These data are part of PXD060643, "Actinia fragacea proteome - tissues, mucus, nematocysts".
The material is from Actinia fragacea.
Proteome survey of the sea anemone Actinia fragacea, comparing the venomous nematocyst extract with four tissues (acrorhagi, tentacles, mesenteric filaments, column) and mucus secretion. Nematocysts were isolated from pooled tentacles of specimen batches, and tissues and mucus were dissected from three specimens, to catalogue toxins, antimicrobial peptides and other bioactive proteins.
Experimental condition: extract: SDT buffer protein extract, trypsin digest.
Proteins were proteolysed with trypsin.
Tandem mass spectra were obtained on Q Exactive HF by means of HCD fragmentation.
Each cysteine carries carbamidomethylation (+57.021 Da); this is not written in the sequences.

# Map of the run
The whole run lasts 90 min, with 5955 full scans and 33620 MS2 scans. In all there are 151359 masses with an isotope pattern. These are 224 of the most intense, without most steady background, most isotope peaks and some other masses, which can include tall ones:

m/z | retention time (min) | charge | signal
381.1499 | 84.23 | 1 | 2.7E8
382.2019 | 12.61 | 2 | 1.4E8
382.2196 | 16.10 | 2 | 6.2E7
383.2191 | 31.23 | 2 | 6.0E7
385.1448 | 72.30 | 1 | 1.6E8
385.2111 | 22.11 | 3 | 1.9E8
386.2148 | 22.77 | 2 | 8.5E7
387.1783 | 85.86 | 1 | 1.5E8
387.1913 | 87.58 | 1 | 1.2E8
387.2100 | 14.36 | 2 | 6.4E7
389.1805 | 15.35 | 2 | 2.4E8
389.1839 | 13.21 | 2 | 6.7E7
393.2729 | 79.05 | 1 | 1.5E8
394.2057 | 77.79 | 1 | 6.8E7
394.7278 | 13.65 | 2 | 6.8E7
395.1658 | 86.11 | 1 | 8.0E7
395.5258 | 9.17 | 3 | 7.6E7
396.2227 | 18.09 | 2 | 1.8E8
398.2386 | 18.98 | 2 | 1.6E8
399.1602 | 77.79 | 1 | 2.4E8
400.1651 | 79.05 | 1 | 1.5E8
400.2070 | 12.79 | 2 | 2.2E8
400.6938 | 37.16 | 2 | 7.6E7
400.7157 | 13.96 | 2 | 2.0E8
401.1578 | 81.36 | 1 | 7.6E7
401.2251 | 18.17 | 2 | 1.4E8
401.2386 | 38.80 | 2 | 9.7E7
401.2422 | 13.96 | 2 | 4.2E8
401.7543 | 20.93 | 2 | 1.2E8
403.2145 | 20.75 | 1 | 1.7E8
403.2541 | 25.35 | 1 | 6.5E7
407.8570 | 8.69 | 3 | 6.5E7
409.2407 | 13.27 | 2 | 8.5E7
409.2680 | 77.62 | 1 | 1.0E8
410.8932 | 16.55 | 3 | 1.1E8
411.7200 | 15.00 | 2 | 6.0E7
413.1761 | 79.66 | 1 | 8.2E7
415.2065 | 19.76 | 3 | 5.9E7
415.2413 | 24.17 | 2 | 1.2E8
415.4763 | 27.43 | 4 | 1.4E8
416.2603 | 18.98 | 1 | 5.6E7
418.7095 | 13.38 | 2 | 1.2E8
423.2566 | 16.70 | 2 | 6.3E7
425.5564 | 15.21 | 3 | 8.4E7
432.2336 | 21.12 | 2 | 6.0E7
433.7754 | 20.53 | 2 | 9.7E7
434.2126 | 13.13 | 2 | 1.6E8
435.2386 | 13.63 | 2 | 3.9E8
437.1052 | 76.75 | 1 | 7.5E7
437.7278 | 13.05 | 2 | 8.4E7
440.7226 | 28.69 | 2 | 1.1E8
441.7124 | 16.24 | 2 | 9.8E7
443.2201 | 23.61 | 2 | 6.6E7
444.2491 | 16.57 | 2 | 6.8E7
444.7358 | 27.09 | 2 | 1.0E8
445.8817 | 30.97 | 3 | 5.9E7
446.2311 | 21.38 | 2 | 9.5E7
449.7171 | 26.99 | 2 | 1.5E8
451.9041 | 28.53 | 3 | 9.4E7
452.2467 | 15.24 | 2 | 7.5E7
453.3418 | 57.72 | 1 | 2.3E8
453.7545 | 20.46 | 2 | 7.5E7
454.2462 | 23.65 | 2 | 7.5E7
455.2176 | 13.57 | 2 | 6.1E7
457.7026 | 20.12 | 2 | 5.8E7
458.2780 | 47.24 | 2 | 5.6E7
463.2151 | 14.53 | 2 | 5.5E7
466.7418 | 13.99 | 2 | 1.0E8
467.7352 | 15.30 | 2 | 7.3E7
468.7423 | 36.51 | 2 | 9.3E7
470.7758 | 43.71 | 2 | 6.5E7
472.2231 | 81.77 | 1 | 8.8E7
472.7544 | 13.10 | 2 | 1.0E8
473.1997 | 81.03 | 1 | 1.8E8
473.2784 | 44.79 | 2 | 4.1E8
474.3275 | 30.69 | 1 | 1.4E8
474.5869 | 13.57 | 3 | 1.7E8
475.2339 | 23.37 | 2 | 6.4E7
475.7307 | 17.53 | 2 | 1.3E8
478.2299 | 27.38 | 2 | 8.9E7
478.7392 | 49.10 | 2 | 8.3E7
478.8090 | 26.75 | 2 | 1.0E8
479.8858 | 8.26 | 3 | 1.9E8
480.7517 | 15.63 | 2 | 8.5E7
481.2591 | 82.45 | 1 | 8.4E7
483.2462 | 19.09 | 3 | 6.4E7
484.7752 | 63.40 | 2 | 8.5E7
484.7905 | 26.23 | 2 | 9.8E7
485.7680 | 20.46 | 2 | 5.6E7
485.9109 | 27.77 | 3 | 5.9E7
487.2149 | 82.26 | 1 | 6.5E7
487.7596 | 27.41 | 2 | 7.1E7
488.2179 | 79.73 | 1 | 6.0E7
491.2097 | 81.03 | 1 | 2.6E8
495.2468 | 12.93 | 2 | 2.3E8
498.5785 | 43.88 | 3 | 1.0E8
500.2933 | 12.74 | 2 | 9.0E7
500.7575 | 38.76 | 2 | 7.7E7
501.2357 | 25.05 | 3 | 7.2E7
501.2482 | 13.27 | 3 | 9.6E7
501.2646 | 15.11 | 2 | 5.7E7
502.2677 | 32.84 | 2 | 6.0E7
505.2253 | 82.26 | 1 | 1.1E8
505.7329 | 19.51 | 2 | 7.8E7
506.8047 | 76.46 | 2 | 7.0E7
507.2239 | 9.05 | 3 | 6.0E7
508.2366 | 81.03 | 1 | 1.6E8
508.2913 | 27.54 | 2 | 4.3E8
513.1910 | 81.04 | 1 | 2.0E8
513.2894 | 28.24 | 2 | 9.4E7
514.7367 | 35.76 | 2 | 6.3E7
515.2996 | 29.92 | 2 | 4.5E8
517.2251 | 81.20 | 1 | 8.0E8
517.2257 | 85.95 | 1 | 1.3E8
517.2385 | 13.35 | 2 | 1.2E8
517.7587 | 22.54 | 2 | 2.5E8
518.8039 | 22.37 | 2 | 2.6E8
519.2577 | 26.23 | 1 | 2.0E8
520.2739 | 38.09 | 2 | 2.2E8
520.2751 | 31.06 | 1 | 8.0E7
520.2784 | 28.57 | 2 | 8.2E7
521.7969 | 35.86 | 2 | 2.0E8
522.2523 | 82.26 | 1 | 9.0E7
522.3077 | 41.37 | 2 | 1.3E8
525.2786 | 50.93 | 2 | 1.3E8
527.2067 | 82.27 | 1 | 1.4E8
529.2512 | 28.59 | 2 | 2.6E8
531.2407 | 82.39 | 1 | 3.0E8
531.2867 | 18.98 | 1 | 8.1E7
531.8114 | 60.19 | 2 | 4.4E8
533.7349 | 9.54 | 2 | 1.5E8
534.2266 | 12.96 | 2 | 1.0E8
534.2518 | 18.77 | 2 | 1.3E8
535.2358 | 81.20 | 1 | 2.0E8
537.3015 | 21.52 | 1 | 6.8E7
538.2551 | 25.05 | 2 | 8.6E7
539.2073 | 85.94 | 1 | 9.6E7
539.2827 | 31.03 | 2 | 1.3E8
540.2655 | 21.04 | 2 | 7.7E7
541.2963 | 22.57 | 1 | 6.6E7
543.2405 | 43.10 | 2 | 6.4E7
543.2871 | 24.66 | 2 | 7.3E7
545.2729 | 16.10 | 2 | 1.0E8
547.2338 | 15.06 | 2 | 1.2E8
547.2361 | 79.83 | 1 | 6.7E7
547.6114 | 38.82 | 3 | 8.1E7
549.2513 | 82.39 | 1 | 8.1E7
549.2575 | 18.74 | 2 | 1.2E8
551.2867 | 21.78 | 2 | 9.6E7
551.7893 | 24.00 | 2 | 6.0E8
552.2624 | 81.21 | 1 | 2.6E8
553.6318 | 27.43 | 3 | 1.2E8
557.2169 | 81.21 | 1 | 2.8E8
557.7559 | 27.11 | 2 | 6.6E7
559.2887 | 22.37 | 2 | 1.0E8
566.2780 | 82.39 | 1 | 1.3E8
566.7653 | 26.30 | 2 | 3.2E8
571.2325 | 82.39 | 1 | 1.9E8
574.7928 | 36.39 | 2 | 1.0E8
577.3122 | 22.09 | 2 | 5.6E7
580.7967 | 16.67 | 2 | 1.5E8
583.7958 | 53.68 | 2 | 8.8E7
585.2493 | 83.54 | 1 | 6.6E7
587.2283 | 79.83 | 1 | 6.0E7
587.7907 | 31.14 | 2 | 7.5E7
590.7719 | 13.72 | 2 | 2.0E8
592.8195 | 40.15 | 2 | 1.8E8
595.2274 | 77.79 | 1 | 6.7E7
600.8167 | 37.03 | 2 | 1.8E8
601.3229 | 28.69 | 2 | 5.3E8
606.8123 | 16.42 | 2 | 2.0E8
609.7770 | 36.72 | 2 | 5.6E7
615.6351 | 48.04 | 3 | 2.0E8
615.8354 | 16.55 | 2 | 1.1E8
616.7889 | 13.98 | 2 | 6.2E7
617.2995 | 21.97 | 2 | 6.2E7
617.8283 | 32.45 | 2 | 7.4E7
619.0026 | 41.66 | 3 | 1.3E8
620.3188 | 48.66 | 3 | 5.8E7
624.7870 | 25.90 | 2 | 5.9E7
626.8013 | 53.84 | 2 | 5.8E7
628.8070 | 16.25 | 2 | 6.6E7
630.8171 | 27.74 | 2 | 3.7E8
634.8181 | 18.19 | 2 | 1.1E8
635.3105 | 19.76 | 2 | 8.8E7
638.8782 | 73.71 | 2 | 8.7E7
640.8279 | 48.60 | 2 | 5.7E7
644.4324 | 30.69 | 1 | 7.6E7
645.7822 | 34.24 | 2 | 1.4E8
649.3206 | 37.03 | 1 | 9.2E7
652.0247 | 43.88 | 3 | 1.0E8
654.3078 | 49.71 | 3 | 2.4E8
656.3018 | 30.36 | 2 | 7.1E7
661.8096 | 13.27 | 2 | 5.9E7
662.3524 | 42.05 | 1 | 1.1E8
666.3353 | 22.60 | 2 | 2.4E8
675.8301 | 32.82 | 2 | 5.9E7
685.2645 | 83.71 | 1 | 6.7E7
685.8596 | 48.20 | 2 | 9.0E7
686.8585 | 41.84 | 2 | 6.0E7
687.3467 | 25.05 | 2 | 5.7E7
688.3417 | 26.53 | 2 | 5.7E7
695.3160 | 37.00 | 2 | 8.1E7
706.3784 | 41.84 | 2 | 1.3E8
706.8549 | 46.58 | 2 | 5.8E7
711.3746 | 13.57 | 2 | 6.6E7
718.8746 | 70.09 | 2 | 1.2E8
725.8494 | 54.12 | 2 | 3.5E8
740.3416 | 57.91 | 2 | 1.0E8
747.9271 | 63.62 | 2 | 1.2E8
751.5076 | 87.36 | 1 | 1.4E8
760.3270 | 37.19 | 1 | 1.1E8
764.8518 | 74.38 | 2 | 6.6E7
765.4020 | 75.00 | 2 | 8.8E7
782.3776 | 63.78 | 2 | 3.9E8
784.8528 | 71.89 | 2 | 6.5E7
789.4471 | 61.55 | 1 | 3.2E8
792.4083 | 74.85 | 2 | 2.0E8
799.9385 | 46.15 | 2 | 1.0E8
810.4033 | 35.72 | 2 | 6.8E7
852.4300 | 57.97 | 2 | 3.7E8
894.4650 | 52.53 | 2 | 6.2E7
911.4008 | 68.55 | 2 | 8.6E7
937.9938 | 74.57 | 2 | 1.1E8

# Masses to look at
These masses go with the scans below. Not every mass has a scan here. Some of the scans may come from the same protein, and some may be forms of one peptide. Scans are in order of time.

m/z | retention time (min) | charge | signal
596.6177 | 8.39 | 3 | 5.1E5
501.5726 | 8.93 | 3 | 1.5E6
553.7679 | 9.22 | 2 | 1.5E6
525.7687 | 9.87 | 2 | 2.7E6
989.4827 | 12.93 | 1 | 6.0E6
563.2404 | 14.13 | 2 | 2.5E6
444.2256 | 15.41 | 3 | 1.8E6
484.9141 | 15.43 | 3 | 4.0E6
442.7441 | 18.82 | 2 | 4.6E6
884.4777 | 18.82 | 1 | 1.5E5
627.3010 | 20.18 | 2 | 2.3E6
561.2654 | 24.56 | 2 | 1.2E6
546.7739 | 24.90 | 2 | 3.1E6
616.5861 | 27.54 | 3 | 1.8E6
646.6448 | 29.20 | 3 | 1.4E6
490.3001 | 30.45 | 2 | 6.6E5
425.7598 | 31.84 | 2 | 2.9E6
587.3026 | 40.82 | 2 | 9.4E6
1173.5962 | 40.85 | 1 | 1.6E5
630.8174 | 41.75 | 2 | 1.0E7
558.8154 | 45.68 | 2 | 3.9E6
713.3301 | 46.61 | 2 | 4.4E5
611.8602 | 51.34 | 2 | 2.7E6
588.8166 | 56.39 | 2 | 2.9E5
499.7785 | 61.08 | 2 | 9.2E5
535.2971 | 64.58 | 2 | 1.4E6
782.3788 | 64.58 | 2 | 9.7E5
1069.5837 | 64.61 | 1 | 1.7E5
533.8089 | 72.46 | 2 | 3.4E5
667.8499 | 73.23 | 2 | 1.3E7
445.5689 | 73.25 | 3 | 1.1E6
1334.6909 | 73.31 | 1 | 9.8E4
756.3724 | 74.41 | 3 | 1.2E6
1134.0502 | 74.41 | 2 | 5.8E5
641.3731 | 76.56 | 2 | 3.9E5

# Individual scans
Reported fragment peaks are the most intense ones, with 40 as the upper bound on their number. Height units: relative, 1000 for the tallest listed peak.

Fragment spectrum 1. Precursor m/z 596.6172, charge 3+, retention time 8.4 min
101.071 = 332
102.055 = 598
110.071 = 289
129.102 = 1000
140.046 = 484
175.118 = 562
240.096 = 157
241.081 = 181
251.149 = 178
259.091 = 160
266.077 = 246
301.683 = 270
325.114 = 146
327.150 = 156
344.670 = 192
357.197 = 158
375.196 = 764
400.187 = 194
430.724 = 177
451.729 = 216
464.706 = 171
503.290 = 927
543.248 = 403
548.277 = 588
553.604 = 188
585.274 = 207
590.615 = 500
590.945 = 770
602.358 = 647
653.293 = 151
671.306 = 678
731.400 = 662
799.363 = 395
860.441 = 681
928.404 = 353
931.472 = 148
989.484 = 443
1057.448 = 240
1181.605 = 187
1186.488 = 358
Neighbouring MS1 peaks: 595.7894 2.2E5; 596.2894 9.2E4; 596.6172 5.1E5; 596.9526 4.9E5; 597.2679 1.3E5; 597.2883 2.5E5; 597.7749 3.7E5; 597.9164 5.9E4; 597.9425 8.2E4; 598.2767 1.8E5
Marked peaks: 101.07 = Q immonium, 102.06 = a1, 175.12 = y1, 241.08 = internal-EE-H2O, 259.09 = internal-EE, 301.68 = y5 2+, 327.15 = b5-H2O 2+, 357.20 = y6-H2O 2+, 375.20 = y3, 400.19 = b6 2+, 430.72 = y7 2+, 464.71 = b7 2+, 503.29 = y4, 543.25 = b4, 553.60 = y13 3+, 590.62 = parent-H2O 3+, 590.95 = parent-NH3 3+, 602.36 = y5, 653.29 = b5-H2O, 671.31 = b5, 731.40 = y6, 799.36 = b6, 860.44 = y7, 928.40 = b7, 989.48 = y8, 1057.45 = b8, 1186.49 = b9
Putative peptide: EREQQQEEEVKAER (confidence 99%)

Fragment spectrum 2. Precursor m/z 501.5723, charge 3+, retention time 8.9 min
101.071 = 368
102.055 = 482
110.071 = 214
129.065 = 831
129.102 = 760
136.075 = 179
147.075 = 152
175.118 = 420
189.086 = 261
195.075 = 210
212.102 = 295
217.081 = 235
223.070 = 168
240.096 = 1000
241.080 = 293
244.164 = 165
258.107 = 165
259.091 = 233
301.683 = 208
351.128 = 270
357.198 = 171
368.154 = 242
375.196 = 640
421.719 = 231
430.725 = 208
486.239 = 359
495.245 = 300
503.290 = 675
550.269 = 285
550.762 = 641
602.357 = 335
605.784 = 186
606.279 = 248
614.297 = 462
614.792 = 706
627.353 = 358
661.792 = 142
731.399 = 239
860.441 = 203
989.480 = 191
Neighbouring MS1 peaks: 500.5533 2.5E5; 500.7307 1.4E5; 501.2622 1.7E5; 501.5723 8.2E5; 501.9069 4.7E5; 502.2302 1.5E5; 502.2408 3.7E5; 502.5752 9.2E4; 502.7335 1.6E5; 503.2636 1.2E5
Against scan 1, this peptide measures about 285.13 Da lighter. Shared peaks include scan 1's y3, y4, y5, y5 2+, y6, y7, y7 2+ and y8. Moved by the same mass: that scan's b4 to 258.11 (b2 here).
Marked peaks: 101.07 = Q immonium, 102.06 = a1, 175.12 = y1, 240.10 = b2-H2O, 241.08 = b2-NH3, 258.11 = b2, 259.09 = internal-EE, 301.68 = y5 2+, 357.20 = y6-H2O 2+, 368.15 = b3-H2O, 375.20 = y3, 421.72 = y7-H2O 2+, 430.73 = y7 2+, 486.24 = y8-H2O 2+, 495.25 = y8 2+, 503.29 = y4, 550.27 = y9-H2O 2+, 550.76 = y9-NH3 2+, 602.36 = y5, 614.30 = y10-H2O 2+, 614.79 = y10-NH3 2+, 731.40 = y6, 860.44 = y7, 989.48 = y8
Putative peptide: EQQQEEEVKAER (confidence 99%)

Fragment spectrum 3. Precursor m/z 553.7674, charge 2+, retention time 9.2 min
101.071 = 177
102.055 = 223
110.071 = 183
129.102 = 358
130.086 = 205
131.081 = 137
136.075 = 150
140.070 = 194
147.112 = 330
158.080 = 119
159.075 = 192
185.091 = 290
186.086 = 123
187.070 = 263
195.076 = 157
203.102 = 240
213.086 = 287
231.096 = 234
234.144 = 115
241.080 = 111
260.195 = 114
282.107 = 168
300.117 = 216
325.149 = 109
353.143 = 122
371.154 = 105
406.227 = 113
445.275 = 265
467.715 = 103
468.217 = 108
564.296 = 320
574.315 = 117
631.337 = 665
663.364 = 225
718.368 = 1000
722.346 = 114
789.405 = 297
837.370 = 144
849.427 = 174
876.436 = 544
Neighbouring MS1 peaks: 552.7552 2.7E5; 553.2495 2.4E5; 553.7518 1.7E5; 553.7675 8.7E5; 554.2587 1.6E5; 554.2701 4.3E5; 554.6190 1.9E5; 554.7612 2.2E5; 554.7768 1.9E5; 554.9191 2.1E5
Marked peaks: 102.06 = a1, 129.10 = y1-H2O, 130.09 = y1-NH3, 131.08 = internal-SA-CO, 147.11 = y1, 159.08 = internal-SA, 186.09 = internal-GGA, 187.07 = internal-GE, 203.10 = a2, 213.09 = b2-H2O, 231.10 = b2, 260.20 = y2, 300.12 = b3-H2O, 371.15 = b4-H2O, 445.28 = y5, 574.32 = y6, 631.34 = y7, 718.37 = y8, 789.41 = y9, 876.44 = y10
Putative peptide: ETSASGEGGAIK (confidence 99%)

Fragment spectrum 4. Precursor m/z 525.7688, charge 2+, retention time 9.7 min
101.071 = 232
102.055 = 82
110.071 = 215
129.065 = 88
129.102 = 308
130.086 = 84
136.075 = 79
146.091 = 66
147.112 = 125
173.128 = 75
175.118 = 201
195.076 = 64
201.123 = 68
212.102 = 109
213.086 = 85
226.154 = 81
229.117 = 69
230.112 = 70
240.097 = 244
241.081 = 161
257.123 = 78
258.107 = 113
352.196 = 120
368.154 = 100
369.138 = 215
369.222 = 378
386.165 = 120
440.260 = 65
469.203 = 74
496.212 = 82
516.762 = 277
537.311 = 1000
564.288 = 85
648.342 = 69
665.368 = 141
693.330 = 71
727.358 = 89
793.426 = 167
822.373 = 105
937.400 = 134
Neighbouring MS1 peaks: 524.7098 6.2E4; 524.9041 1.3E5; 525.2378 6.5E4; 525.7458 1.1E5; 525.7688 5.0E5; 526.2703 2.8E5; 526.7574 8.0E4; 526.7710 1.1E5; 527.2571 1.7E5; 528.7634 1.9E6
Marked peaks: 101.07 = a1, 102.06 = E immonium, 175.12 = y1, 230.11 = a2, 240.10 = b2-H2O, 241.08 = b2-NH3, 257.12 = internal-QQ, 258.11 = b2, 352.20 = y3-NH3, 368.15 = b3-H2O, 369.14 = b3-NH3, 369.22 = y3, 386.17 = b3, 440.26 = y4, 496.21 = b4-H2O, 516.76 = parent-H2O 2+, 537.31 = y5, 648.34 = y6-NH3, 665.37 = y6, 793.43 = y7
Putative peptide: QEQQPAPPR (confidence 99%)

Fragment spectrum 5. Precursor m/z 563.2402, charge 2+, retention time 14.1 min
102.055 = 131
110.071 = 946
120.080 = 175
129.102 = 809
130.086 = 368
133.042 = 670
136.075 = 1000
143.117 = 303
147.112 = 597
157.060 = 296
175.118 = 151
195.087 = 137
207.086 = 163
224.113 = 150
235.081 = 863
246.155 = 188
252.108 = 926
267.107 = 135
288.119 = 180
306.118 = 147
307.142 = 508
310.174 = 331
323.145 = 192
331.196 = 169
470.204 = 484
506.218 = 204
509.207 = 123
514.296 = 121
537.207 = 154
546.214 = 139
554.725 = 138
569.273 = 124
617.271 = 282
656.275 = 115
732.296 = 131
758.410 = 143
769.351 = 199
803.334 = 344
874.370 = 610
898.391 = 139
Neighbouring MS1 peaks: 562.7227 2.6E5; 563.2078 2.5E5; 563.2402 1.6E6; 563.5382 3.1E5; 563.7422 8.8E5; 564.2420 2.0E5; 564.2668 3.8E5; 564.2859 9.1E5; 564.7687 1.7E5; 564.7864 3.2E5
Marked peaks: 110.07 = H immonium, 120.08 = F immonium, 129.10 = y1-H2O, 130.09 = y1-NH3, 133.04 = C(cam) immonium, 136.08 = Y immonium, 147.11 = y1, 224.11 = a2, 235.08 = b2-NH3, 252.11 = b2, 306.12 = b3-NH3, 310.17 = y2, 323.15 = b3, 470.20 = y3, 506.22 = y8 2+, 509.21 = b5, 554.73 = parent-NH3 2+, 617.27 = y4, 656.28 = b6, 732.30 = y5, 803.33 = y6, 874.37 = y7
Putative peptide: NHAADFCYK (confidence 99%)

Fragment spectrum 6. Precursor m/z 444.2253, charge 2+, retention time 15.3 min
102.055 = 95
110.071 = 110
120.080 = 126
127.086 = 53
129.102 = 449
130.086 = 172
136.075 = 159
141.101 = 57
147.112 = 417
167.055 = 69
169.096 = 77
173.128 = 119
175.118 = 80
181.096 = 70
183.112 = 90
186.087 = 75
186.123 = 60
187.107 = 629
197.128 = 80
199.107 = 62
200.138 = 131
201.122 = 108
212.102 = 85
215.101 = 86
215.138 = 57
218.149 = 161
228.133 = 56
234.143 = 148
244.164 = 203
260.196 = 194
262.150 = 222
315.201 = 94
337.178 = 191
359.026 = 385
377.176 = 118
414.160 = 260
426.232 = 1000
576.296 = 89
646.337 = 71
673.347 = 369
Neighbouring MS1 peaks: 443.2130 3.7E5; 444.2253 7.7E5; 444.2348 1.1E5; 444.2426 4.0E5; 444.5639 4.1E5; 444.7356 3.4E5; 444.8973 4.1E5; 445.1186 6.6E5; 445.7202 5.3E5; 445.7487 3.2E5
Marked peaks: 129.10 = y1-H2O, 130.09 = y1-NH3, 147.11 = y1, 187.11 = a2, 215.10 = b2, 260.20 = y2, 337.18 = y6 2+, 414.16 = internal-PNSD, 576.30 = y5, 673.35 = y6
Putative peptide: DVPNSDIK (confidence 70%)

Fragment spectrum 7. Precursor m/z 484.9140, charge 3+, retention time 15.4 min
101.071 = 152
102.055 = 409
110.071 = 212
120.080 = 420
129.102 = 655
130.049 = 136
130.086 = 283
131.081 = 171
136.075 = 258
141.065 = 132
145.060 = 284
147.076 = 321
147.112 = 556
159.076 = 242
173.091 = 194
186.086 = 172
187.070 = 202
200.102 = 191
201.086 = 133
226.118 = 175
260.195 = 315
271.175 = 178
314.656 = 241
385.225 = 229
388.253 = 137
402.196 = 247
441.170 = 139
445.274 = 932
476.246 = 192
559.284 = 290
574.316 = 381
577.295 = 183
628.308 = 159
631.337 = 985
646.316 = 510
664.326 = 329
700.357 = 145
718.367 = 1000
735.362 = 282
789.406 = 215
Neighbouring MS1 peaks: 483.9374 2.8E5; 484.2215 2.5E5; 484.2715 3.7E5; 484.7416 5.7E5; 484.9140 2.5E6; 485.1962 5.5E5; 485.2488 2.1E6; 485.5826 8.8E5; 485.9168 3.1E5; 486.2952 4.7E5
Compared with scan 3, this peptide measures about 346.20 Da heavier. Recurring here: that scan's y1, y2, y5, y6, y7, y8 and y9. Moved by the same mass: scan 3's b2 to 577.30 (b5 here).
Marked peaks: 102.06 = E immonium, 120.08 = F immonium, 129.10 = y1-H2O, 130.09 = y1-NH3, 131.08 = internal-SA-CO, 141.07 = internal-SA-H2O, 145.06 = internal-SG, 147.11 = y1, 159.08 = internal-SA, 186.09 = internal-GGA, 187.07 = internal-GE, 260.20 = y2, 388.25 = y4, 445.27 = y5, 476.25 = b4, 559.28 = b5-H2O, 574.32 = y6, 577.30 = b5, 631.34 = y7, 646.32 = b6-H2O, 664.33 = b6, 700.36 = y8-H2O, 718.37 = y8, 735.36 = b7, 789.41 = y9
Putative peptide: KAFETSASGEGGAIK (confidence 99%)

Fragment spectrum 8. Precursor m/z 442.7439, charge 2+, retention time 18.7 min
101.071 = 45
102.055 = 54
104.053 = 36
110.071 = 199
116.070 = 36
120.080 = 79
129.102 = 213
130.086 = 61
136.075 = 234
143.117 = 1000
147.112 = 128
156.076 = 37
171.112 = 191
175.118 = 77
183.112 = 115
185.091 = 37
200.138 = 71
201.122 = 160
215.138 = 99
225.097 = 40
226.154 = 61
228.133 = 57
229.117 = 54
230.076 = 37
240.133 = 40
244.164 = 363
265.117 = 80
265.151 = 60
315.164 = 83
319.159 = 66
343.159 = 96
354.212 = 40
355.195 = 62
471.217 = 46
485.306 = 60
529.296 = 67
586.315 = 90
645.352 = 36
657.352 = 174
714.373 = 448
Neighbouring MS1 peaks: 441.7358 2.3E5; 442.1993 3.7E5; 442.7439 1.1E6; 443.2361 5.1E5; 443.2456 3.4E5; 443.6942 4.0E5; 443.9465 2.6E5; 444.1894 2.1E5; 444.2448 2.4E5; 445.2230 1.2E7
Marked peaks: 101.07 = Q immonium, 129.10 = y1-H2O, 130.09 = y1-NH3, 143.12 = a2, 147.11 = y1, 171.11 = b2, 200.14 = a3, 201.12 = internal-DI-CO, 226.15 = y2-H2O, 228.13 = b3, 229.12 = internal-DI, 230.08 = internal-GGD, 244.16 = y2, 343.16 = internal-IGGD, 354.21 = y3-H2O, 355.20 = y3-NH3, 485.31 = y4, 657.35 = y6, 714.37 = y7
Putative peptide: GIGGDIQPK (confidence 99%)

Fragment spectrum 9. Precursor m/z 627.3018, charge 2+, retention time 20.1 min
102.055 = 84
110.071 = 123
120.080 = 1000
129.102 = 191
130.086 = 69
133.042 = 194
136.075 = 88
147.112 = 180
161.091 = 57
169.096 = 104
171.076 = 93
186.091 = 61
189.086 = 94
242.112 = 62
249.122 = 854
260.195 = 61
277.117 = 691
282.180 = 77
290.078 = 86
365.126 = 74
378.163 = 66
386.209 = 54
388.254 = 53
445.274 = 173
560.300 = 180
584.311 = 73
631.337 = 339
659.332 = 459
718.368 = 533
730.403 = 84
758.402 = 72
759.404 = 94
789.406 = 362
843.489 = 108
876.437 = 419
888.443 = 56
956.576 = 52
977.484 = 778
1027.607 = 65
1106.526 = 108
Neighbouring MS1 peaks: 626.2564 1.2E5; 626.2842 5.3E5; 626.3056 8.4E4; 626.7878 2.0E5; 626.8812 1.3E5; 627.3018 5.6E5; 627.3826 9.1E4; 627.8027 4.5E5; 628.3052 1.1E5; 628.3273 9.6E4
Compared with scan 3, the neutral mass is about 147.07 Da heavier. Shared peaks include scan 3's y1, y2, y5, y7, y8, y9 and y10. Shifted by that mass: that scan's b2 to 378.16 (b3 here).
Marked peaks: 102.06 = E immonium, 120.08 = F immonium, 129.10 = y1-H2O, 130.09 = y1-NH3, 147.11 = y1, 161.09 = internal-TS-CO, 171.08 = internal-TS-H2O, 189.09 = internal-TS, 249.12 = a2, 260.20 = y2, 277.12 = b2, 378.16 = b3, 388.25 = y4, 445.27 = y5, 631.34 = y7, 718.37 = y8, 789.41 = y9, 876.44 = y10, 977.48 = y11, 1106.53 = y12
Putative peptide: FETSASGEGGAIK (confidence 99%)

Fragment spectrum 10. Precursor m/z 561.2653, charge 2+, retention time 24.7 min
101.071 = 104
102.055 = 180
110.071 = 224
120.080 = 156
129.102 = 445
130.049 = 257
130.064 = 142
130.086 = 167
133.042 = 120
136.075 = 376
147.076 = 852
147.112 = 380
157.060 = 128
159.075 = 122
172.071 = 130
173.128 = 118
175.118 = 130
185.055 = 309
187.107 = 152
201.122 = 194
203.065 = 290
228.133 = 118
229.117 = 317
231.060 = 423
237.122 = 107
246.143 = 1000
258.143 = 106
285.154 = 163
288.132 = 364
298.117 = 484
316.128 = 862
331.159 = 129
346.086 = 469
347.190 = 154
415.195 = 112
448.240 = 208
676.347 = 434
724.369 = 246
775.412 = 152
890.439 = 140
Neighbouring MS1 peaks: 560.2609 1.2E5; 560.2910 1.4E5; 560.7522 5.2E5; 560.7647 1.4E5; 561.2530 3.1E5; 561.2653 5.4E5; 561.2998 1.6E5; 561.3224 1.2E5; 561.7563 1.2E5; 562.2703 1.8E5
Marked peaks: nothing assigned
Putative peptide: no confident match

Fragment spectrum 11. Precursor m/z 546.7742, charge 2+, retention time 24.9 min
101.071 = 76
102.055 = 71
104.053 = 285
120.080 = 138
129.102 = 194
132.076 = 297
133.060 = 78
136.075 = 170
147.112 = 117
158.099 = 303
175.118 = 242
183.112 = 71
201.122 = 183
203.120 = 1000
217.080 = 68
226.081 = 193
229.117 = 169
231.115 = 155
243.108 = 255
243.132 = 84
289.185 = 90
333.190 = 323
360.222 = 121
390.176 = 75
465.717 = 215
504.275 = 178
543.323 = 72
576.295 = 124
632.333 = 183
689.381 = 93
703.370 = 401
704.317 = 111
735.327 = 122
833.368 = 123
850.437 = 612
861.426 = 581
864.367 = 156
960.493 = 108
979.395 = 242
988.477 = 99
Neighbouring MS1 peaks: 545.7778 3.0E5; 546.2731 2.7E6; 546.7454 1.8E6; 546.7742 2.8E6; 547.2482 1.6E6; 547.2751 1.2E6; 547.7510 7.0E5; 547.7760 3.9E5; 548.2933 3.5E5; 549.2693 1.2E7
Marked peaks: 101.07 = Q immonium, 120.08 = F immonium, 175.12 = y1, 226.08 = b2-NH3, 243.11 = b2, 390.18 = b3, 504.28 = y4, 632.33 = y5, 703.37 = y6, 850.44 = y7, 960.49 = y8-H2O
Putative peptide: NQFAQTLDR (confidence 99%)

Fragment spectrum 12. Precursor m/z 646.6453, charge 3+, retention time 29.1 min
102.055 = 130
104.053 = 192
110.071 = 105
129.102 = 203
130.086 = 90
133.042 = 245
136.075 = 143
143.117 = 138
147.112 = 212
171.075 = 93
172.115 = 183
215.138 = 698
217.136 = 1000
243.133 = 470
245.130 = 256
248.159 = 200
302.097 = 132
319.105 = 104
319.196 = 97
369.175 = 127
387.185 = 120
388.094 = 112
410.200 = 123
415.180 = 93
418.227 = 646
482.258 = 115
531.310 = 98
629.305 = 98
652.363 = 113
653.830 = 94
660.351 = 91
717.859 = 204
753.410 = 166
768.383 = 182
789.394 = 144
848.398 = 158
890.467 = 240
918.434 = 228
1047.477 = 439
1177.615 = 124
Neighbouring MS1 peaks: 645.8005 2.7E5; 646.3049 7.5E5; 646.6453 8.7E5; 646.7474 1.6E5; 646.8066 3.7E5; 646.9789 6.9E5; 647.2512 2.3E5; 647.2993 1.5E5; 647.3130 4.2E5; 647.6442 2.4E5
Marked peaks: 102.06 = E immonium, 110.07 = H immonium, 129.10 = y1-H2O, 130.09 = y1-NH3, 133.04 = C(cam) immonium, 136.08 = Y immonium, 147.11 = y1, 215.14 = a2, 243.13 = b2, 248.16 = y2, 319.11 = internal-CTG, 319.20 = y3, 482.26 = y4, 652.36 = y6, 653.83 = y12 2+, 717.86 = y14 2+, 753.41 = y7, 768.38 = y15 2+, 848.40 = y16 2+, 890.47 = y8, 1177.62 = y11
Putative peptide: IECTGAESSIHTGIYATK (confidence 99%)

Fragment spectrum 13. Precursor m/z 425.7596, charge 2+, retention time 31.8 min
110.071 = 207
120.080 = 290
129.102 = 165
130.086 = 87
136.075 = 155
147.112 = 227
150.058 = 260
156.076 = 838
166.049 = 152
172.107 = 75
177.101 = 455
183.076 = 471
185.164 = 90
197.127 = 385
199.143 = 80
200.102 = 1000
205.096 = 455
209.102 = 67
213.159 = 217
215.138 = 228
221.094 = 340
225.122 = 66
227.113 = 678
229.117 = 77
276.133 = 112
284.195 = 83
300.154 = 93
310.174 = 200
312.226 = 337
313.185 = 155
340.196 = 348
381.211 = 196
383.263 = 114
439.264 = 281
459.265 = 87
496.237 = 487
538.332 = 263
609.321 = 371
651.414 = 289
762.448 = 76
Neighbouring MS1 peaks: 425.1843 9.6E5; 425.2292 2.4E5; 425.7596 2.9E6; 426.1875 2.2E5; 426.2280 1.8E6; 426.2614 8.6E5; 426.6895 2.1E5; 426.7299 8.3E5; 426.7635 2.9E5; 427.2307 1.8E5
Marked peaks: 110.07 = H immonium, 156.08 = y1, 172.11 = a2, 183.08 = b2-NH3, 185.16 = internal-LV-CO, 199.14 = internal-VV, 200.10 = b2, 209.10 = y2-H2O, 213.16 = internal-LV, 227.11 = y2, 284.20 = internal-VIA, 312.23 = internal-LVV, 313.19 = b3, 340.20 = y3, 383.26 = internal-VVIA, 439.26 = y4, 538.33 = y5, 651.41 = y6, 762.45 = y7-NH3
Putative peptide: AQLVVIAH (confidence 99%)

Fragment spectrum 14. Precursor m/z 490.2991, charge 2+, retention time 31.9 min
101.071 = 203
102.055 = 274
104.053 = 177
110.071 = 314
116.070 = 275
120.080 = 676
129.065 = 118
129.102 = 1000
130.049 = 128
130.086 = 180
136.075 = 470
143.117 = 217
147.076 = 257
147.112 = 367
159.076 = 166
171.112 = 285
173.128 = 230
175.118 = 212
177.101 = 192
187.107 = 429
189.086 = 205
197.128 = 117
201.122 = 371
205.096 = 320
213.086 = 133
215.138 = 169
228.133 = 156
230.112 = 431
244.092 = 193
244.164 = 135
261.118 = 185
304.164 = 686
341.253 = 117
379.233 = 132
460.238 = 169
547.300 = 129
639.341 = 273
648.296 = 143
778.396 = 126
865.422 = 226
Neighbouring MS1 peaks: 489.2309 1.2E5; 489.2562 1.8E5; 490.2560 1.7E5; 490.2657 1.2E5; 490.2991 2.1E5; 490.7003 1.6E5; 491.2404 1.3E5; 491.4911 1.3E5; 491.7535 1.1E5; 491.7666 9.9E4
Marked peaks: 101.07 = Q immonium, 129.07 = y1-H2O, 130.05 = y1-NH3, 147.08 = y1, 244.09 = y2-NH3, 261.12 = y2, 341.25 = b3, 639.34 = y6
Putative peptide: LKVPPAINQ (confidence 50%)

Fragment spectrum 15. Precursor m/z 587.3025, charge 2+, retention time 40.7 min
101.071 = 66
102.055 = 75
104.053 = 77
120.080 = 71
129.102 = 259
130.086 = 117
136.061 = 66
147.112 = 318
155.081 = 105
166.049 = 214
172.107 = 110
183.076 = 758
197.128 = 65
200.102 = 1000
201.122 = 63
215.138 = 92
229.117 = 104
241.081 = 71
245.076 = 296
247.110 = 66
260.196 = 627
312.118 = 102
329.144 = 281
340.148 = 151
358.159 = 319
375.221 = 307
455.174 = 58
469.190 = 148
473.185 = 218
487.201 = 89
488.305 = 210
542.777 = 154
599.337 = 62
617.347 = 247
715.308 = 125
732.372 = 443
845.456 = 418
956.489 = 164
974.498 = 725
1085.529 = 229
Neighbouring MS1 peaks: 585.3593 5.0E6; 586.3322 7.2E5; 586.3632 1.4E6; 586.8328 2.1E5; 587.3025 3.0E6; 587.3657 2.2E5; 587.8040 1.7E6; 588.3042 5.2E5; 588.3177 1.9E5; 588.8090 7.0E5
Marked peaks: 101.07 = Q immonium, 102.06 = E immonium, 129.10 = y1-H2O, 130.09 = y1-NH3, 147.11 = y1, 172.11 = a2, 183.08 = b2-NH3, 200.10 = b2, 201.12 = internal-LD-CO, 229.12 = internal-LD, 245.08 = internal-DE, 260.20 = y2, 312.12 = b3-NH3, 329.14 = b3, 340.15 = internal-ELD-H2O, 358.16 = internal-ELD, 375.22 = y3, 473.19 = internal-DELD, 487.20 = internal-ELDE, 488.31 = y4, 542.78 = y9-H2O 2+, 599.34 = y5-H2O, 617.35 = y5, 732.37 = y6, 845.46 = y7, 956.49 = y8-H2O, 974.50 = y8, 1085.53 = y9-NH3
Putative peptide: AQELDELDLK (confidence 99%)

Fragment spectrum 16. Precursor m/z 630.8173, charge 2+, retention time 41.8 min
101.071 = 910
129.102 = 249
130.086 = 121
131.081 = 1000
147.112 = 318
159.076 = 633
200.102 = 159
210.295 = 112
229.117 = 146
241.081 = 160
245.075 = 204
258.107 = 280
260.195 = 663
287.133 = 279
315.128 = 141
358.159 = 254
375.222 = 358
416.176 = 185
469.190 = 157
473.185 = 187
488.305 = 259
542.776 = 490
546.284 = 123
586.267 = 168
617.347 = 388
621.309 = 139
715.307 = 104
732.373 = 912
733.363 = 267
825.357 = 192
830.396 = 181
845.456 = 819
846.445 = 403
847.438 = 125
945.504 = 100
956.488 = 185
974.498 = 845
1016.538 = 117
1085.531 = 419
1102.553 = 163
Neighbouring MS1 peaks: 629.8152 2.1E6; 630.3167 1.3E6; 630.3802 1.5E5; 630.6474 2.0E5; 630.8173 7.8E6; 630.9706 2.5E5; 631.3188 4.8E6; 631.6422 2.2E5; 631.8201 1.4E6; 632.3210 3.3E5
Compared with scan 15, this peptide measures about 87.03 Da heavier. Shared peaks include scan 15's y1, y2, y3, y4, y5, y6, y7 and y8. Shifted by that mass: scan 15's b2 to 287.13 (b3 here), b3 to 416.18 (b4 here).
Marked peaks: 101.07 = Q immonium, 129.10 = y1-H2O, 130.09 = y1-NH3, 131.08 = a2, 147.11 = y1, 159.08 = b2, 200.10 = internal-AQ, 229.12 = internal-LD, 245.08 = internal-DE, 258.11 = internal-QE, 260.20 = y2, 287.13 = b3, 358.16 = internal-ELD, 375.22 = y3, 416.18 = b4, 473.19 = internal-DELD, 488.31 = y4, 542.78 = y9-H2O 2+, 617.35 = y5, 732.37 = y6, 845.46 = y7, 956.49 = y8-H2O, 974.50 = y8, 1085.53 = y9-NH3, 1102.55 = y9
Putative peptide: SAQELDELDLK (confidence 99%)

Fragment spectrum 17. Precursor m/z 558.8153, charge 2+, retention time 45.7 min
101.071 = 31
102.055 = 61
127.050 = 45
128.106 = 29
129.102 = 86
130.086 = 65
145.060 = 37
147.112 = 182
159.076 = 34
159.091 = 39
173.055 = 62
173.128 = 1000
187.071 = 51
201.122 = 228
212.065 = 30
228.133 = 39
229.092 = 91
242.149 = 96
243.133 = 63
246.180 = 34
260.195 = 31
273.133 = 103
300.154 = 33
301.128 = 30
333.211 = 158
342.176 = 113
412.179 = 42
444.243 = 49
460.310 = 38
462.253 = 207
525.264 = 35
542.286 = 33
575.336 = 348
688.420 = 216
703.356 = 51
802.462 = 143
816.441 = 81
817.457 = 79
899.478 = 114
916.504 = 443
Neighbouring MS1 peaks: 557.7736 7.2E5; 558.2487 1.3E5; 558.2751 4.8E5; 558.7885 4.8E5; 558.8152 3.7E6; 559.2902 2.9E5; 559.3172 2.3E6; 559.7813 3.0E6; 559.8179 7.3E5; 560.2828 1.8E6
Marked peaks: 102.06 = E immonium, 129.10 = y1-H2O, 130.09 = y1-NH3, 147.11 = y1, 173.13 = a2, 201.12 = b2, 228.13 = internal-LN, 229.09 = internal-NN, 243.13 = internal-IE, 246.18 = y2, 333.21 = y3, 342.18 = internal-LNN, 412.18 = b4-NH3, 444.24 = y4-H2O, 462.25 = y4, 525.26 = b5-NH3, 542.29 = b5, 575.34 = y5, 688.42 = y6, 802.46 = y7, 899.48 = y8-NH3, 916.50 = y8
Putative peptide: SLNNLIESVK (confidence 99%)

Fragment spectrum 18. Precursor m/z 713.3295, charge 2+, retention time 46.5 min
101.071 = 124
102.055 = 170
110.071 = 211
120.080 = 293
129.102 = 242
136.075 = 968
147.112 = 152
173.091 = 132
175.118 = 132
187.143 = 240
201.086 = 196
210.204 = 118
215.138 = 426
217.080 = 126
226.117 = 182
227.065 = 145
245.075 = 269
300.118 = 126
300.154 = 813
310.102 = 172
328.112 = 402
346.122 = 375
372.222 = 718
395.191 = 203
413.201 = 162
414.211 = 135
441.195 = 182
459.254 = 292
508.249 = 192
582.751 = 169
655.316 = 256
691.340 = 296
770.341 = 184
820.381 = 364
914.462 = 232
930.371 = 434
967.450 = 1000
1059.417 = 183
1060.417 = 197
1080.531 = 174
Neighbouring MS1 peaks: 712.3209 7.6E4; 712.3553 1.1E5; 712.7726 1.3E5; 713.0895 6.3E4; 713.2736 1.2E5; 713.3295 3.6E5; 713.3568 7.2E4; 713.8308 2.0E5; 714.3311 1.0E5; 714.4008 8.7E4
Marked peaks: 101.07 = Q immonium, 102.06 = a1, 120.08 = F immonium, 129.10 = y1-H2O, 147.11 = y1, 187.14 = internal-TI-CO, 215.14 = internal-TI, 217.08 = a2, 226.12 = internal-PQ, 227.07 = b2-H2O, 245.08 = b2, 328.11 = b3-H2O, 346.12 = b3, 372.22 = y3, 441.20 = b4-H2O, 459.25 = y4, 691.34 = y6, 820.38 = y7, 967.45 = y8, 1080.53 = y9
Putative peptide: EDTIFETMSPQK (confidence 99%)
Probably mixed in: SDYECDFGFER [z=2] - 175.12 = y1, 508.25 = y4, 655.32 = y5, 770.34 = y6, 930.37 = y7, 1059.42 = y8

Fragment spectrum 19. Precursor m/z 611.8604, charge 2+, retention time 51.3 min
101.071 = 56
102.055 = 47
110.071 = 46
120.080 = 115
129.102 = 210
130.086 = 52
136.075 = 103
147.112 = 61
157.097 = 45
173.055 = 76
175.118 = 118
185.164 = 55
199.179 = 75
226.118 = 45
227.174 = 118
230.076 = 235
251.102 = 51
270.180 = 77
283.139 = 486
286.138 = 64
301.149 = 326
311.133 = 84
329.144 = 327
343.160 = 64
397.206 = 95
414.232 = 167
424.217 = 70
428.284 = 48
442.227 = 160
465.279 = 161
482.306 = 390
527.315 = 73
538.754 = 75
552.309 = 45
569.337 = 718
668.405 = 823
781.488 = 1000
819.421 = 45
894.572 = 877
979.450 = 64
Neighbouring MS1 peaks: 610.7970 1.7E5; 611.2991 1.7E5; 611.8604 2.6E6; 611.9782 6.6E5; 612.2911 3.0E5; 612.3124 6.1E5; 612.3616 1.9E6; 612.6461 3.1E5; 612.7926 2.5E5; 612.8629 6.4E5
Marked peaks: 129.10 = internal-GV-CO, 157.10 = internal-GV, 173.06 = b2, 175.12 = y1, 199.18 = internal-IL-CO, 227.17 = internal-IL, 230.08 = b3, 270.18 = internal-GVI, 301.15 = a4, 311.13 = b4-H2O, 329.14 = b4, 414.23 = a5, 424.22 = b5-H2O, 442.23 = b5, 465.28 = y4-NH3, 482.31 = y4, 552.31 = y5-NH3, 569.34 = y5, 668.41 = y6, 781.49 = y7, 894.57 = y8
Putative peptide: GDGVILVSPPLR (confidence 99%)

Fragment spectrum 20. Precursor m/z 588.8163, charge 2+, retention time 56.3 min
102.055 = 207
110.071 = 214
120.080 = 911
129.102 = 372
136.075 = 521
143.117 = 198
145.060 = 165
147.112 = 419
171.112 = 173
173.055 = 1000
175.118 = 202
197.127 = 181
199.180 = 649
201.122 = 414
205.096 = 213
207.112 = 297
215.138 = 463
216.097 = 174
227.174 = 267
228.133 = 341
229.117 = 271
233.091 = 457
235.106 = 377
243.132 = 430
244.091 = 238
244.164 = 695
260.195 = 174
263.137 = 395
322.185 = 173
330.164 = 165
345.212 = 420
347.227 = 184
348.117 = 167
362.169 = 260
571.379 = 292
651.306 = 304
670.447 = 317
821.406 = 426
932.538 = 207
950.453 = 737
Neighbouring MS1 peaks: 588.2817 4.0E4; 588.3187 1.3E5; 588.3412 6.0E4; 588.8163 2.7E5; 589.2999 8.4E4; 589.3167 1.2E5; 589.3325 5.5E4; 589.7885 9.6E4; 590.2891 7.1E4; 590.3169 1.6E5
Marked peaks: 102.06 = E immonium, 120.08 = F immonium, 175.12 = y1, 199.18 = a2, 227.17 = b2, 322.19 = y2, 651.31 = y5, 821.41 = y7, 950.45 = y8
Putative peptide: ILEGLAEEFR (confidence 99%)

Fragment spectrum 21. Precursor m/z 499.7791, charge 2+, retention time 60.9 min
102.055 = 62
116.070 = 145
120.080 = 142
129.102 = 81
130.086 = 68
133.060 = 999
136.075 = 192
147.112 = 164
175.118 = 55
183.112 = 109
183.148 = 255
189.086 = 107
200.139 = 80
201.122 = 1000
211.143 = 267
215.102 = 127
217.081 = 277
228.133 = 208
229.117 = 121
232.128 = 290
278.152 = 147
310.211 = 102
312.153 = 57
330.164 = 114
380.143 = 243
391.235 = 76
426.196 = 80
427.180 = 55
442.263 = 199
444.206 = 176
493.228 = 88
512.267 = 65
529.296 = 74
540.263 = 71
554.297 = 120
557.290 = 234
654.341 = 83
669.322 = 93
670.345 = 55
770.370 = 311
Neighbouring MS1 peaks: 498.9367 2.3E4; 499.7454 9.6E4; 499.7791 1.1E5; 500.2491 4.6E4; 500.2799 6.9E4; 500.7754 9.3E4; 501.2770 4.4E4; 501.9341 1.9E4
Marked peaks: 102.06 = E immonium, 133.06 = y1, 189.09 = a2, 215.10 = y2-NH3, 217.08 = b2, 232.13 = y2, 310.21 = internal-PIV, 312.15 = b3-H2O, 330.16 = b3, 426.20 = b4-H2O, 427.18 = b4-NH3, 442.26 = y4, 444.21 = b4, 529.30 = a5, 540.26 = b5-NH3, 557.29 = b5, 654.34 = b6
Putative peptide: SEINLPIVN (confidence 99%)

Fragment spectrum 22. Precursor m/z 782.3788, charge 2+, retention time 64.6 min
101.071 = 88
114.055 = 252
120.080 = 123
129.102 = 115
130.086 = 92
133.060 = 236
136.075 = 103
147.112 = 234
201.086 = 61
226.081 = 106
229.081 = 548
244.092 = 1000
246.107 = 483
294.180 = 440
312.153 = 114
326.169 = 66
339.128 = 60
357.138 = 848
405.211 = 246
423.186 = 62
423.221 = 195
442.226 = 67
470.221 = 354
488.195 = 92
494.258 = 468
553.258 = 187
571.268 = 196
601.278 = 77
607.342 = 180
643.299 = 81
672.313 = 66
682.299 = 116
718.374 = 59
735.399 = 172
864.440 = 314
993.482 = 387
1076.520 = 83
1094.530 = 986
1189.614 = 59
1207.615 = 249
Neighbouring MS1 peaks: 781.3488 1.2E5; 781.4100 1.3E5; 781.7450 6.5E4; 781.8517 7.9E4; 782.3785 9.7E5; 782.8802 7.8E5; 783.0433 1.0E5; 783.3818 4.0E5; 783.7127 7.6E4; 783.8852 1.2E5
Marked peaks: nothing assigned
Putative peptide: unassigned

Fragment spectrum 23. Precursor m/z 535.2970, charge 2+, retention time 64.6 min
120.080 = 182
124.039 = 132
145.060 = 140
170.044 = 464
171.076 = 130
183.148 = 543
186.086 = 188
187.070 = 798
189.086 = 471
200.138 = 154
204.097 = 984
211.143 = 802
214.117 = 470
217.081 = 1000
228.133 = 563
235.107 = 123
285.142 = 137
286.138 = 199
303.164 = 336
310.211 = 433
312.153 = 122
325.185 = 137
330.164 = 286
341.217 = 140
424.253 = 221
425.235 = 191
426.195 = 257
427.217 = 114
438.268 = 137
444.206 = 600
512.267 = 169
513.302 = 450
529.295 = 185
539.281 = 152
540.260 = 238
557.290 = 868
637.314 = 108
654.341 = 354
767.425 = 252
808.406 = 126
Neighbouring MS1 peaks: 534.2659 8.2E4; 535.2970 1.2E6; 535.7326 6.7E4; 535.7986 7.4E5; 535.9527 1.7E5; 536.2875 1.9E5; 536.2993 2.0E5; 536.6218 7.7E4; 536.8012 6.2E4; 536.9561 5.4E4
Relative to scan 21, this peptide measures about 71.04 Da heavier. The peaks in common include scan 21's b2, b3, b4, b5 and b6. Moved by the same mass: that scan's y1 to 204.10 (y2 here), y2 to 303.16 (y3 here), y4 to 513.30 (y5 here).
Marked peaks: 183.15 = internal-LP-CO, 186.09 = y2-H2O, 187.07 = y2-NH3, 189.09 = a2, 200.14 = internal-IN-CO, 204.10 = y2, 211.14 = internal-LP, 214.12 = internal-VN, 217.08 = b2, 228.13 = internal-IN, 286.14 = y3-NH3, 303.16 = y3, 310.21 = internal-PIV, 312.15 = b3-H2O, 325.19 = internal-NLP, 330.16 = b3, 341.22 = internal-INL, 424.25 = internal-PIVN, 426.20 = b4-H2O, 438.27 = internal-INLP, 444.21 = b4, 513.30 = y5, 529.30 = a5, 539.28 = b5-H2O, 540.26 = b5-NH3, 557.29 = b5, 637.31 = b6-NH3, 654.34 = b6, 767.43 = b7
Putative peptide: SEINLPIVNA (confidence 99%)

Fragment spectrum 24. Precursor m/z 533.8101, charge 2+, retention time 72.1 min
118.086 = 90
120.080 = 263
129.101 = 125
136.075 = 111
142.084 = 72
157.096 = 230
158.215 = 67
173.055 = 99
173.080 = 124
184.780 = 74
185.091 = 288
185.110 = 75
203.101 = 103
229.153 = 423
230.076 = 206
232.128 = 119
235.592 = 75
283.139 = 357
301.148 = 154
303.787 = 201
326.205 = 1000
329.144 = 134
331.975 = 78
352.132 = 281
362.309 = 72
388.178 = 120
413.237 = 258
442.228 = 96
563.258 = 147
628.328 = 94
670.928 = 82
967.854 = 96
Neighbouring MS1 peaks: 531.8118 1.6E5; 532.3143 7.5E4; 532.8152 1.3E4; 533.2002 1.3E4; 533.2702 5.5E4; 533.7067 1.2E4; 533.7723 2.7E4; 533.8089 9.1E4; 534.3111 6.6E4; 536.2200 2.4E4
Relative to scan 19, the neutral mass is about 156.10 Da lighter. The peaks in common include scan 19's b2, b3, b4 and b5. Shifted by that mass: that scan's y4 to 326.21 (y3 here), y5 to 413.24 (y4 here).
Marked peaks: 173.06 = b2, 229.15 = y2, 230.08 = b3, 301.15 = a4, 326.21 = y3, 329.14 = b4, 413.24 = y4, 442.23 = b5
Putative peptide: GDGVILVSPPL (confidence 99%)

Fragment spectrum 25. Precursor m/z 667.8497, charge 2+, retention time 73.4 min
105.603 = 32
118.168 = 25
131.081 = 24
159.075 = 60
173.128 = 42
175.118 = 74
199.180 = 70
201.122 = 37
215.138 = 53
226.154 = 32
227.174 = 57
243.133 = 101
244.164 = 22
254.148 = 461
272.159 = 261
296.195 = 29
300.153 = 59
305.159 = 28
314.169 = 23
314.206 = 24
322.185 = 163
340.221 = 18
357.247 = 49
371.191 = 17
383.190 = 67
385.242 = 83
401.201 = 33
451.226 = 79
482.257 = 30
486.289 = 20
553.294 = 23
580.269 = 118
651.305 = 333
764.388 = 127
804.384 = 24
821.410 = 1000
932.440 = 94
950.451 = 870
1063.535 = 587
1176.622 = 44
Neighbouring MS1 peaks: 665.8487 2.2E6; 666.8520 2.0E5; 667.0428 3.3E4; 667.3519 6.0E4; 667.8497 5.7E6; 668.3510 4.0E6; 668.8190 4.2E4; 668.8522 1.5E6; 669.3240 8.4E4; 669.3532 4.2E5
Relative to scan 20, this peptide measures about 158.07 Da heavier. Recurring here: that scan's y1, y2, y5, y7 and y8. Shifted by that mass: scan 20's b2 to 385.24 (b4 here).
Marked peaks: 131.08 = a2, 159.08 = b2, 173.13 = internal-SI-CO, 175.12 = y1, 199.18 = internal-IL-CO, 201.12 = internal-SI, 215.14 = internal-LE-CO, 227.17 = internal-IL, 243.13 = internal-LE, 244.16 = a3, 254.15 = b3-H2O, 272.16 = b3, 296.20 = internal-SIL-H2O, 300.15 = internal-LEG, 305.16 = y2-NH3, 314.17 = internal-LAE, 314.21 = internal-SIL, 322.19 = y2, 357.25 = a4, 371.19 = internal-EGLA, 385.24 = b4, 451.23 = y3, 553.29 = b6-H2O, 580.27 = y4, 651.31 = y5, 764.39 = y6, 804.38 = y7-NH3, 821.41 = y7, 932.44 = y8-H2O, 950.45 = y8, 1063.54 = y9, 1176.62 = y10
Putative peptide: ASILEGLAEEFR (confidence 99%)

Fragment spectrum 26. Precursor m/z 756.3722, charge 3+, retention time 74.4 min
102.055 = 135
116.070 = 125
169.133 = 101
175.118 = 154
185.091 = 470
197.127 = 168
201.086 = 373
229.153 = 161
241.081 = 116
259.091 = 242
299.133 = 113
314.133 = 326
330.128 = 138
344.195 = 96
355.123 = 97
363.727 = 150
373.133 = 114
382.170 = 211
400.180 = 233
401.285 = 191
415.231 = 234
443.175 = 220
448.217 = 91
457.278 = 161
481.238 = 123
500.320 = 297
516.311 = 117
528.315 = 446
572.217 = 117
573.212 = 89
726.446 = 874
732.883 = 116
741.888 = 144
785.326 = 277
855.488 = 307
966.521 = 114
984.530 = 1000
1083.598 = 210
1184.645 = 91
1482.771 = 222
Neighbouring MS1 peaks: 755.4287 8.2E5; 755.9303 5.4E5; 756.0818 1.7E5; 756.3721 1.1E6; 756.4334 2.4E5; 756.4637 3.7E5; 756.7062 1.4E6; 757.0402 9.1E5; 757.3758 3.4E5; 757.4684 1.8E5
Marked peaks: 102.06 = E immonium, 169.13 = internal-VP-CO, 175.12 = y1, 185.09 = b2, 197.13 = internal-VP, 201.09 = internal-AE, 241.08 = internal-EE-H2O, 259.09 = internal-EE, 299.13 = internal-PSN, 314.13 = b3, 330.13 = internal-AEE, 355.12 = internal-EEN-H2O, 363.73 = y6 2+, 373.13 = internal-EEN, 400.18 = internal-PSNT, 401.29 = y3, 443.18 = b4, 516.31 = y4, 572.22 = b5, 726.45 = y6, 732.88 = y13-H2O 2+, 741.89 = y13 2+, 785.33 = b7, 855.49 = y7, 966.52 = y8-H2O, 984.53 = y8, 1083.60 = y9, 1184.65 = y10, 1482.77 = y13
Putative peptide: (+42.01)-AAEEENVPSNTVEEPLDLIR (confidence 99%)

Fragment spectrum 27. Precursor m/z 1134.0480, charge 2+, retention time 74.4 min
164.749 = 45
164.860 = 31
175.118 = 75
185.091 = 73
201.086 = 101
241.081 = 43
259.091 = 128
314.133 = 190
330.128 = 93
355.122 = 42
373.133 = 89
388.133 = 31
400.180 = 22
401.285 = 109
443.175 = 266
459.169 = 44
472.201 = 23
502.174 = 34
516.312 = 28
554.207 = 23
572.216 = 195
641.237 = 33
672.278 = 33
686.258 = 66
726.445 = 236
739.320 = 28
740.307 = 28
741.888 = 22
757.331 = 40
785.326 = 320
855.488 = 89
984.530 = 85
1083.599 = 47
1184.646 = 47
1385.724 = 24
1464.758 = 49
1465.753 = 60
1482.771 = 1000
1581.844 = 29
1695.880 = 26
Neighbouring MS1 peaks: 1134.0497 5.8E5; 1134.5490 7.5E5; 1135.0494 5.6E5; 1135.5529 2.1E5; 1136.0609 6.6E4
The same neutral mass as scan 26, at another charge and at about the same time. Shared peaks include scan 26's y4, y6, y7, y8, y9, y10, y13 and y13 2+.
Marked peaks: 175.12 = y1, 185.09 = b2, 201.09 = internal-AE, 241.08 = internal-EE-H2O, 259.09 = internal-EE, 314.13 = b3, 330.13 = internal-AEE, 355.12 = internal-EEN-H2O, 373.13 = internal-EEN, 388.13 = internal-EEE, 400.18 = internal-PSNT, 401.29 = y3, 443.18 = b4, 459.17 = internal-AEEE, 472.20 = internal-EENV, 502.17 = internal-EEEN, 516.31 = y4, 554.21 = b5-H2O, 572.22 = b5, 686.26 = b6, 726.45 = y6, 741.89 = y13 2+, 757.33 = a7, 785.33 = b7, 855.49 = y7, 984.53 = y8, 1083.60 = y9, 1184.65 = y10, 1385.72 = y12, 1464.76 = y13-H2O, 1465.75 = y13-NH3, 1482.77 = y13, 1581.84 = y14, 1695.88 = y15
Putative peptide: (+42.01)-AAEEENVPSNTVEEPLDLIR (confidence 99%)

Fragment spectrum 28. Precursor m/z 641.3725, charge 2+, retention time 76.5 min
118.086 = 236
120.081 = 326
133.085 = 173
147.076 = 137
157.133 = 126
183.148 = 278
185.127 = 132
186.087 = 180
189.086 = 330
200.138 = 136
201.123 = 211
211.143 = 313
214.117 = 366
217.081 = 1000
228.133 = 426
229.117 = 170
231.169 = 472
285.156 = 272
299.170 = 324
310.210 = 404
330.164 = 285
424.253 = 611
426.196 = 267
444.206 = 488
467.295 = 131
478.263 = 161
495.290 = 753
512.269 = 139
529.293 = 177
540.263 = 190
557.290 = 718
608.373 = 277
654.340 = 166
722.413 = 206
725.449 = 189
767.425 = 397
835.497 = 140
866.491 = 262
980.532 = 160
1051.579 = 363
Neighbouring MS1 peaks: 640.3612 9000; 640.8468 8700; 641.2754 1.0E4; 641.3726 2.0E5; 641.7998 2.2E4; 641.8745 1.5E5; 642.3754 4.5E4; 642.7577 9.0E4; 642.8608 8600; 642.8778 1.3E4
Compared with scan 23, the neutral mass is about 212.15 Da heavier. The peaks in common include scan 23's b2, b3, b4, b5, b6 and b7. Shifted by that mass: that scan's y5 to 725.45 (y7 here).
Marked peaks: 118.09 = y1, 157.13 = internal-AL-CO, 183.15 = internal-LP-CO, 185.13 = internal-AL, 186.09 = internal-NA, 189.09 = a2, 200.14 = internal-IN-CO, 211.14 = internal-LP, 214.12 = internal-VN, 217.08 = b2, 228.13 = internal-IN, 231.17 = y2, 285.16 = internal-VNA, 299.17 = internal-NAL, 310.21 = internal-PIV, 330.16 = b3, 424.25 = internal-PIVN, 426.20 = b4-H2O, 444.21 = b4, 495.29 = internal-PIVNA, 529.29 = a5, 540.26 = b5-NH3, 557.29 = b5, 608.37 = internal-PIVNAL, 654.34 = b6, 725.45 = y7, 767.43 = b7, 866.49 = b8, 980.53 = b9, 1051.58 = b10
Putative peptide: SEINLPIVNALV (confidence 99%)

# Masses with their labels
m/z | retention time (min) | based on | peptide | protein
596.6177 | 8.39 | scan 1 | EREQQQEEEVKAER | RNA-binding protein 25-like isoform X1 (A0A6P8J6Q8)
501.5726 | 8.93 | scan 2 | EQQQEEEVKAER | RNA-binding protein 25-like isoform X1 (A0A6P8J6Q8)
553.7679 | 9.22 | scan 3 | ETSASGEGGAIK | Sorbitol dehydrogenase (A0A6P8HKA1)
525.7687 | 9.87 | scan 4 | QEQQPAPPR | Eukaryotic translation initiation factor 4 gamma 2 (A0A6P8HAW6)
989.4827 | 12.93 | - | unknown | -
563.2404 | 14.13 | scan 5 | NHAADFCYK | Sorbitol dehydrogenase (A0A6P8HKA1)
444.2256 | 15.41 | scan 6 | DVPNSDIK (uncertain) | Eukaryotic translation initiation factor 4 gamma 2 (A0A6P8HAW6), if the peptide is right
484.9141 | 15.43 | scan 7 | KAFETSASGEGGAIK | Sorbitol dehydrogenase (A0A6P8HKA1)
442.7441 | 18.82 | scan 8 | GIGGDIQPK | 60S ribosomal protein L7a (A0A6P8I3M9)
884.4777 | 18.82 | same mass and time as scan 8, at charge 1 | GIGGDIQPK | 60S ribosomal protein L7a (A0A6P8I3M9)
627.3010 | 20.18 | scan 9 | FETSASGEGGAIK | Sorbitol dehydrogenase (A0A6P8HKA1)
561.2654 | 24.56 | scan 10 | unknown | -
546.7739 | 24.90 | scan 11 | NQFAQTLDR | 60S ribosomal protein L7a (A0A6P8I3M9)
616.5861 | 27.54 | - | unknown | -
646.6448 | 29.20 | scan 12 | IECTGAESSIHTGIYATK | Sorbitol dehydrogenase (A0A6P8HKA1)
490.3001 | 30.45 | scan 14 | LKVPPAINQ (uncertain) | 60S ribosomal protein L7a (A0A6P8I3M9), if the peptide is right
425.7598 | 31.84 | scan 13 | AQLVVIAH | 60S ribosomal protein L7a (A0A6P8I3M9)
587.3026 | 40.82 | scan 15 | AQELDELDLK | RNA-binding protein 25-like isoform X1 (A0A6P8J6Q8)
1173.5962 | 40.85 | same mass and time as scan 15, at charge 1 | AQELDELDLK | RNA-binding protein 25-like isoform X1 (A0A6P8J6Q8)
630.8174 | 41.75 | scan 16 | SAQELDELDLK | RNA-binding protein 25-like isoform X1 (A0A6P8J6Q8)
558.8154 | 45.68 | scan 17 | SLNNLIESVK | 60S ribosomal protein L7a (A0A6P8I3M9)
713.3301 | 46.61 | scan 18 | EDTIFETMSPQK | RNA-binding protein 25-like isoform X1 (A0A6P8J6Q8)
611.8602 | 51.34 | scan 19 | GDGVILVSPPLR | U6 snRNA-associated Sm-like protein LSm3 (A0A6P8H714)
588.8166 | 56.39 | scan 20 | ILEGLAEEFR | RNA-binding protein 25-like isoform X1 (A0A6P8J6Q8)
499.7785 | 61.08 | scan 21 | SEINLPIVN | Sorbitol dehydrogenase (A0A6P8HKA1)
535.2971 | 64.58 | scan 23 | SEINLPIVNA | Sorbitol dehydrogenase (A0A6P8HKA1)
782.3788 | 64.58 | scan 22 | unknown | -
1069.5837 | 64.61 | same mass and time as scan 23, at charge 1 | SEINLPIVNA | Sorbitol dehydrogenase (A0A6P8HKA1)
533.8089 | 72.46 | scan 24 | GDGVILVSPPL | U6 snRNA-associated Sm-like protein LSm3 (A0A6P8H714)
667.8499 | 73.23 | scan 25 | ASILEGLAEEFR | RNA-binding protein 25-like isoform X1 (A0A6P8J6Q8)
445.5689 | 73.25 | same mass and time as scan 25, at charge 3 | ASILEGLAEEFR | RNA-binding protein 25-like isoform X1 (A0A6P8J6Q8)
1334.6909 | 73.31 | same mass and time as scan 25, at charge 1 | ASILEGLAEEFR | RNA-binding protein 25-like isoform X1 (A0A6P8J6Q8)
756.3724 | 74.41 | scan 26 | (+42.01)-AAEEENVPSNTVEEPLDLIR | U6 snRNA-associated Sm-like protein LSm3 (A0A6P8H714)
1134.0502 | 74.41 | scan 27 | (+42.01)-AAEEENVPSNTVEEPLDLIR | U6 snRNA-associated Sm-like protein LSm3 (A0A6P8H714)
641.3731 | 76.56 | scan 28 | SEINLPIVNALV | Sorbitol dehydrogenase (A0A6P8HKA1)

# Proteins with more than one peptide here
- Scans 1, 2, 15, 16, 18, 20 and 25: 7 peptides of RNA-binding protein 25-like isoform X1 (LOC116309075, A0A6P8J6Q8, Actinia tenebrosa). These scans cover residues 96-109, 188-199, 201-212 and 228-238 of its 441 residues.
- Scans 3, 5, 7, 9, 12, 21, 23 and 28: 8 peptides of Sorbitol dehydrogenase (LOC116290256, A0A6P8HKA1, Actinia tenebrosa). These scans cover residues 131-139, 245-262, 275-286 and 330-344 of its 351 residues.
- Scans 8, 11, 13 and 17: 4 peptides of 60S ribosomal protein L7a (LOC116298215, A0A6P8I3M9, Actinia tenebrosa). These scans cover residues 40-48, 81-89, 152-159 and 214-223 of its 263 residues. Scan 14 may belong here too.
- Scans 19, 24, 26 and 27: 3 peptides of U6 snRNA-associated Sm-like protein LSm3 (LOC116289412, A0A6P8H714, Actinia tenebrosa). These scans cover residues 2-21 and 88-99 of its 102 residues.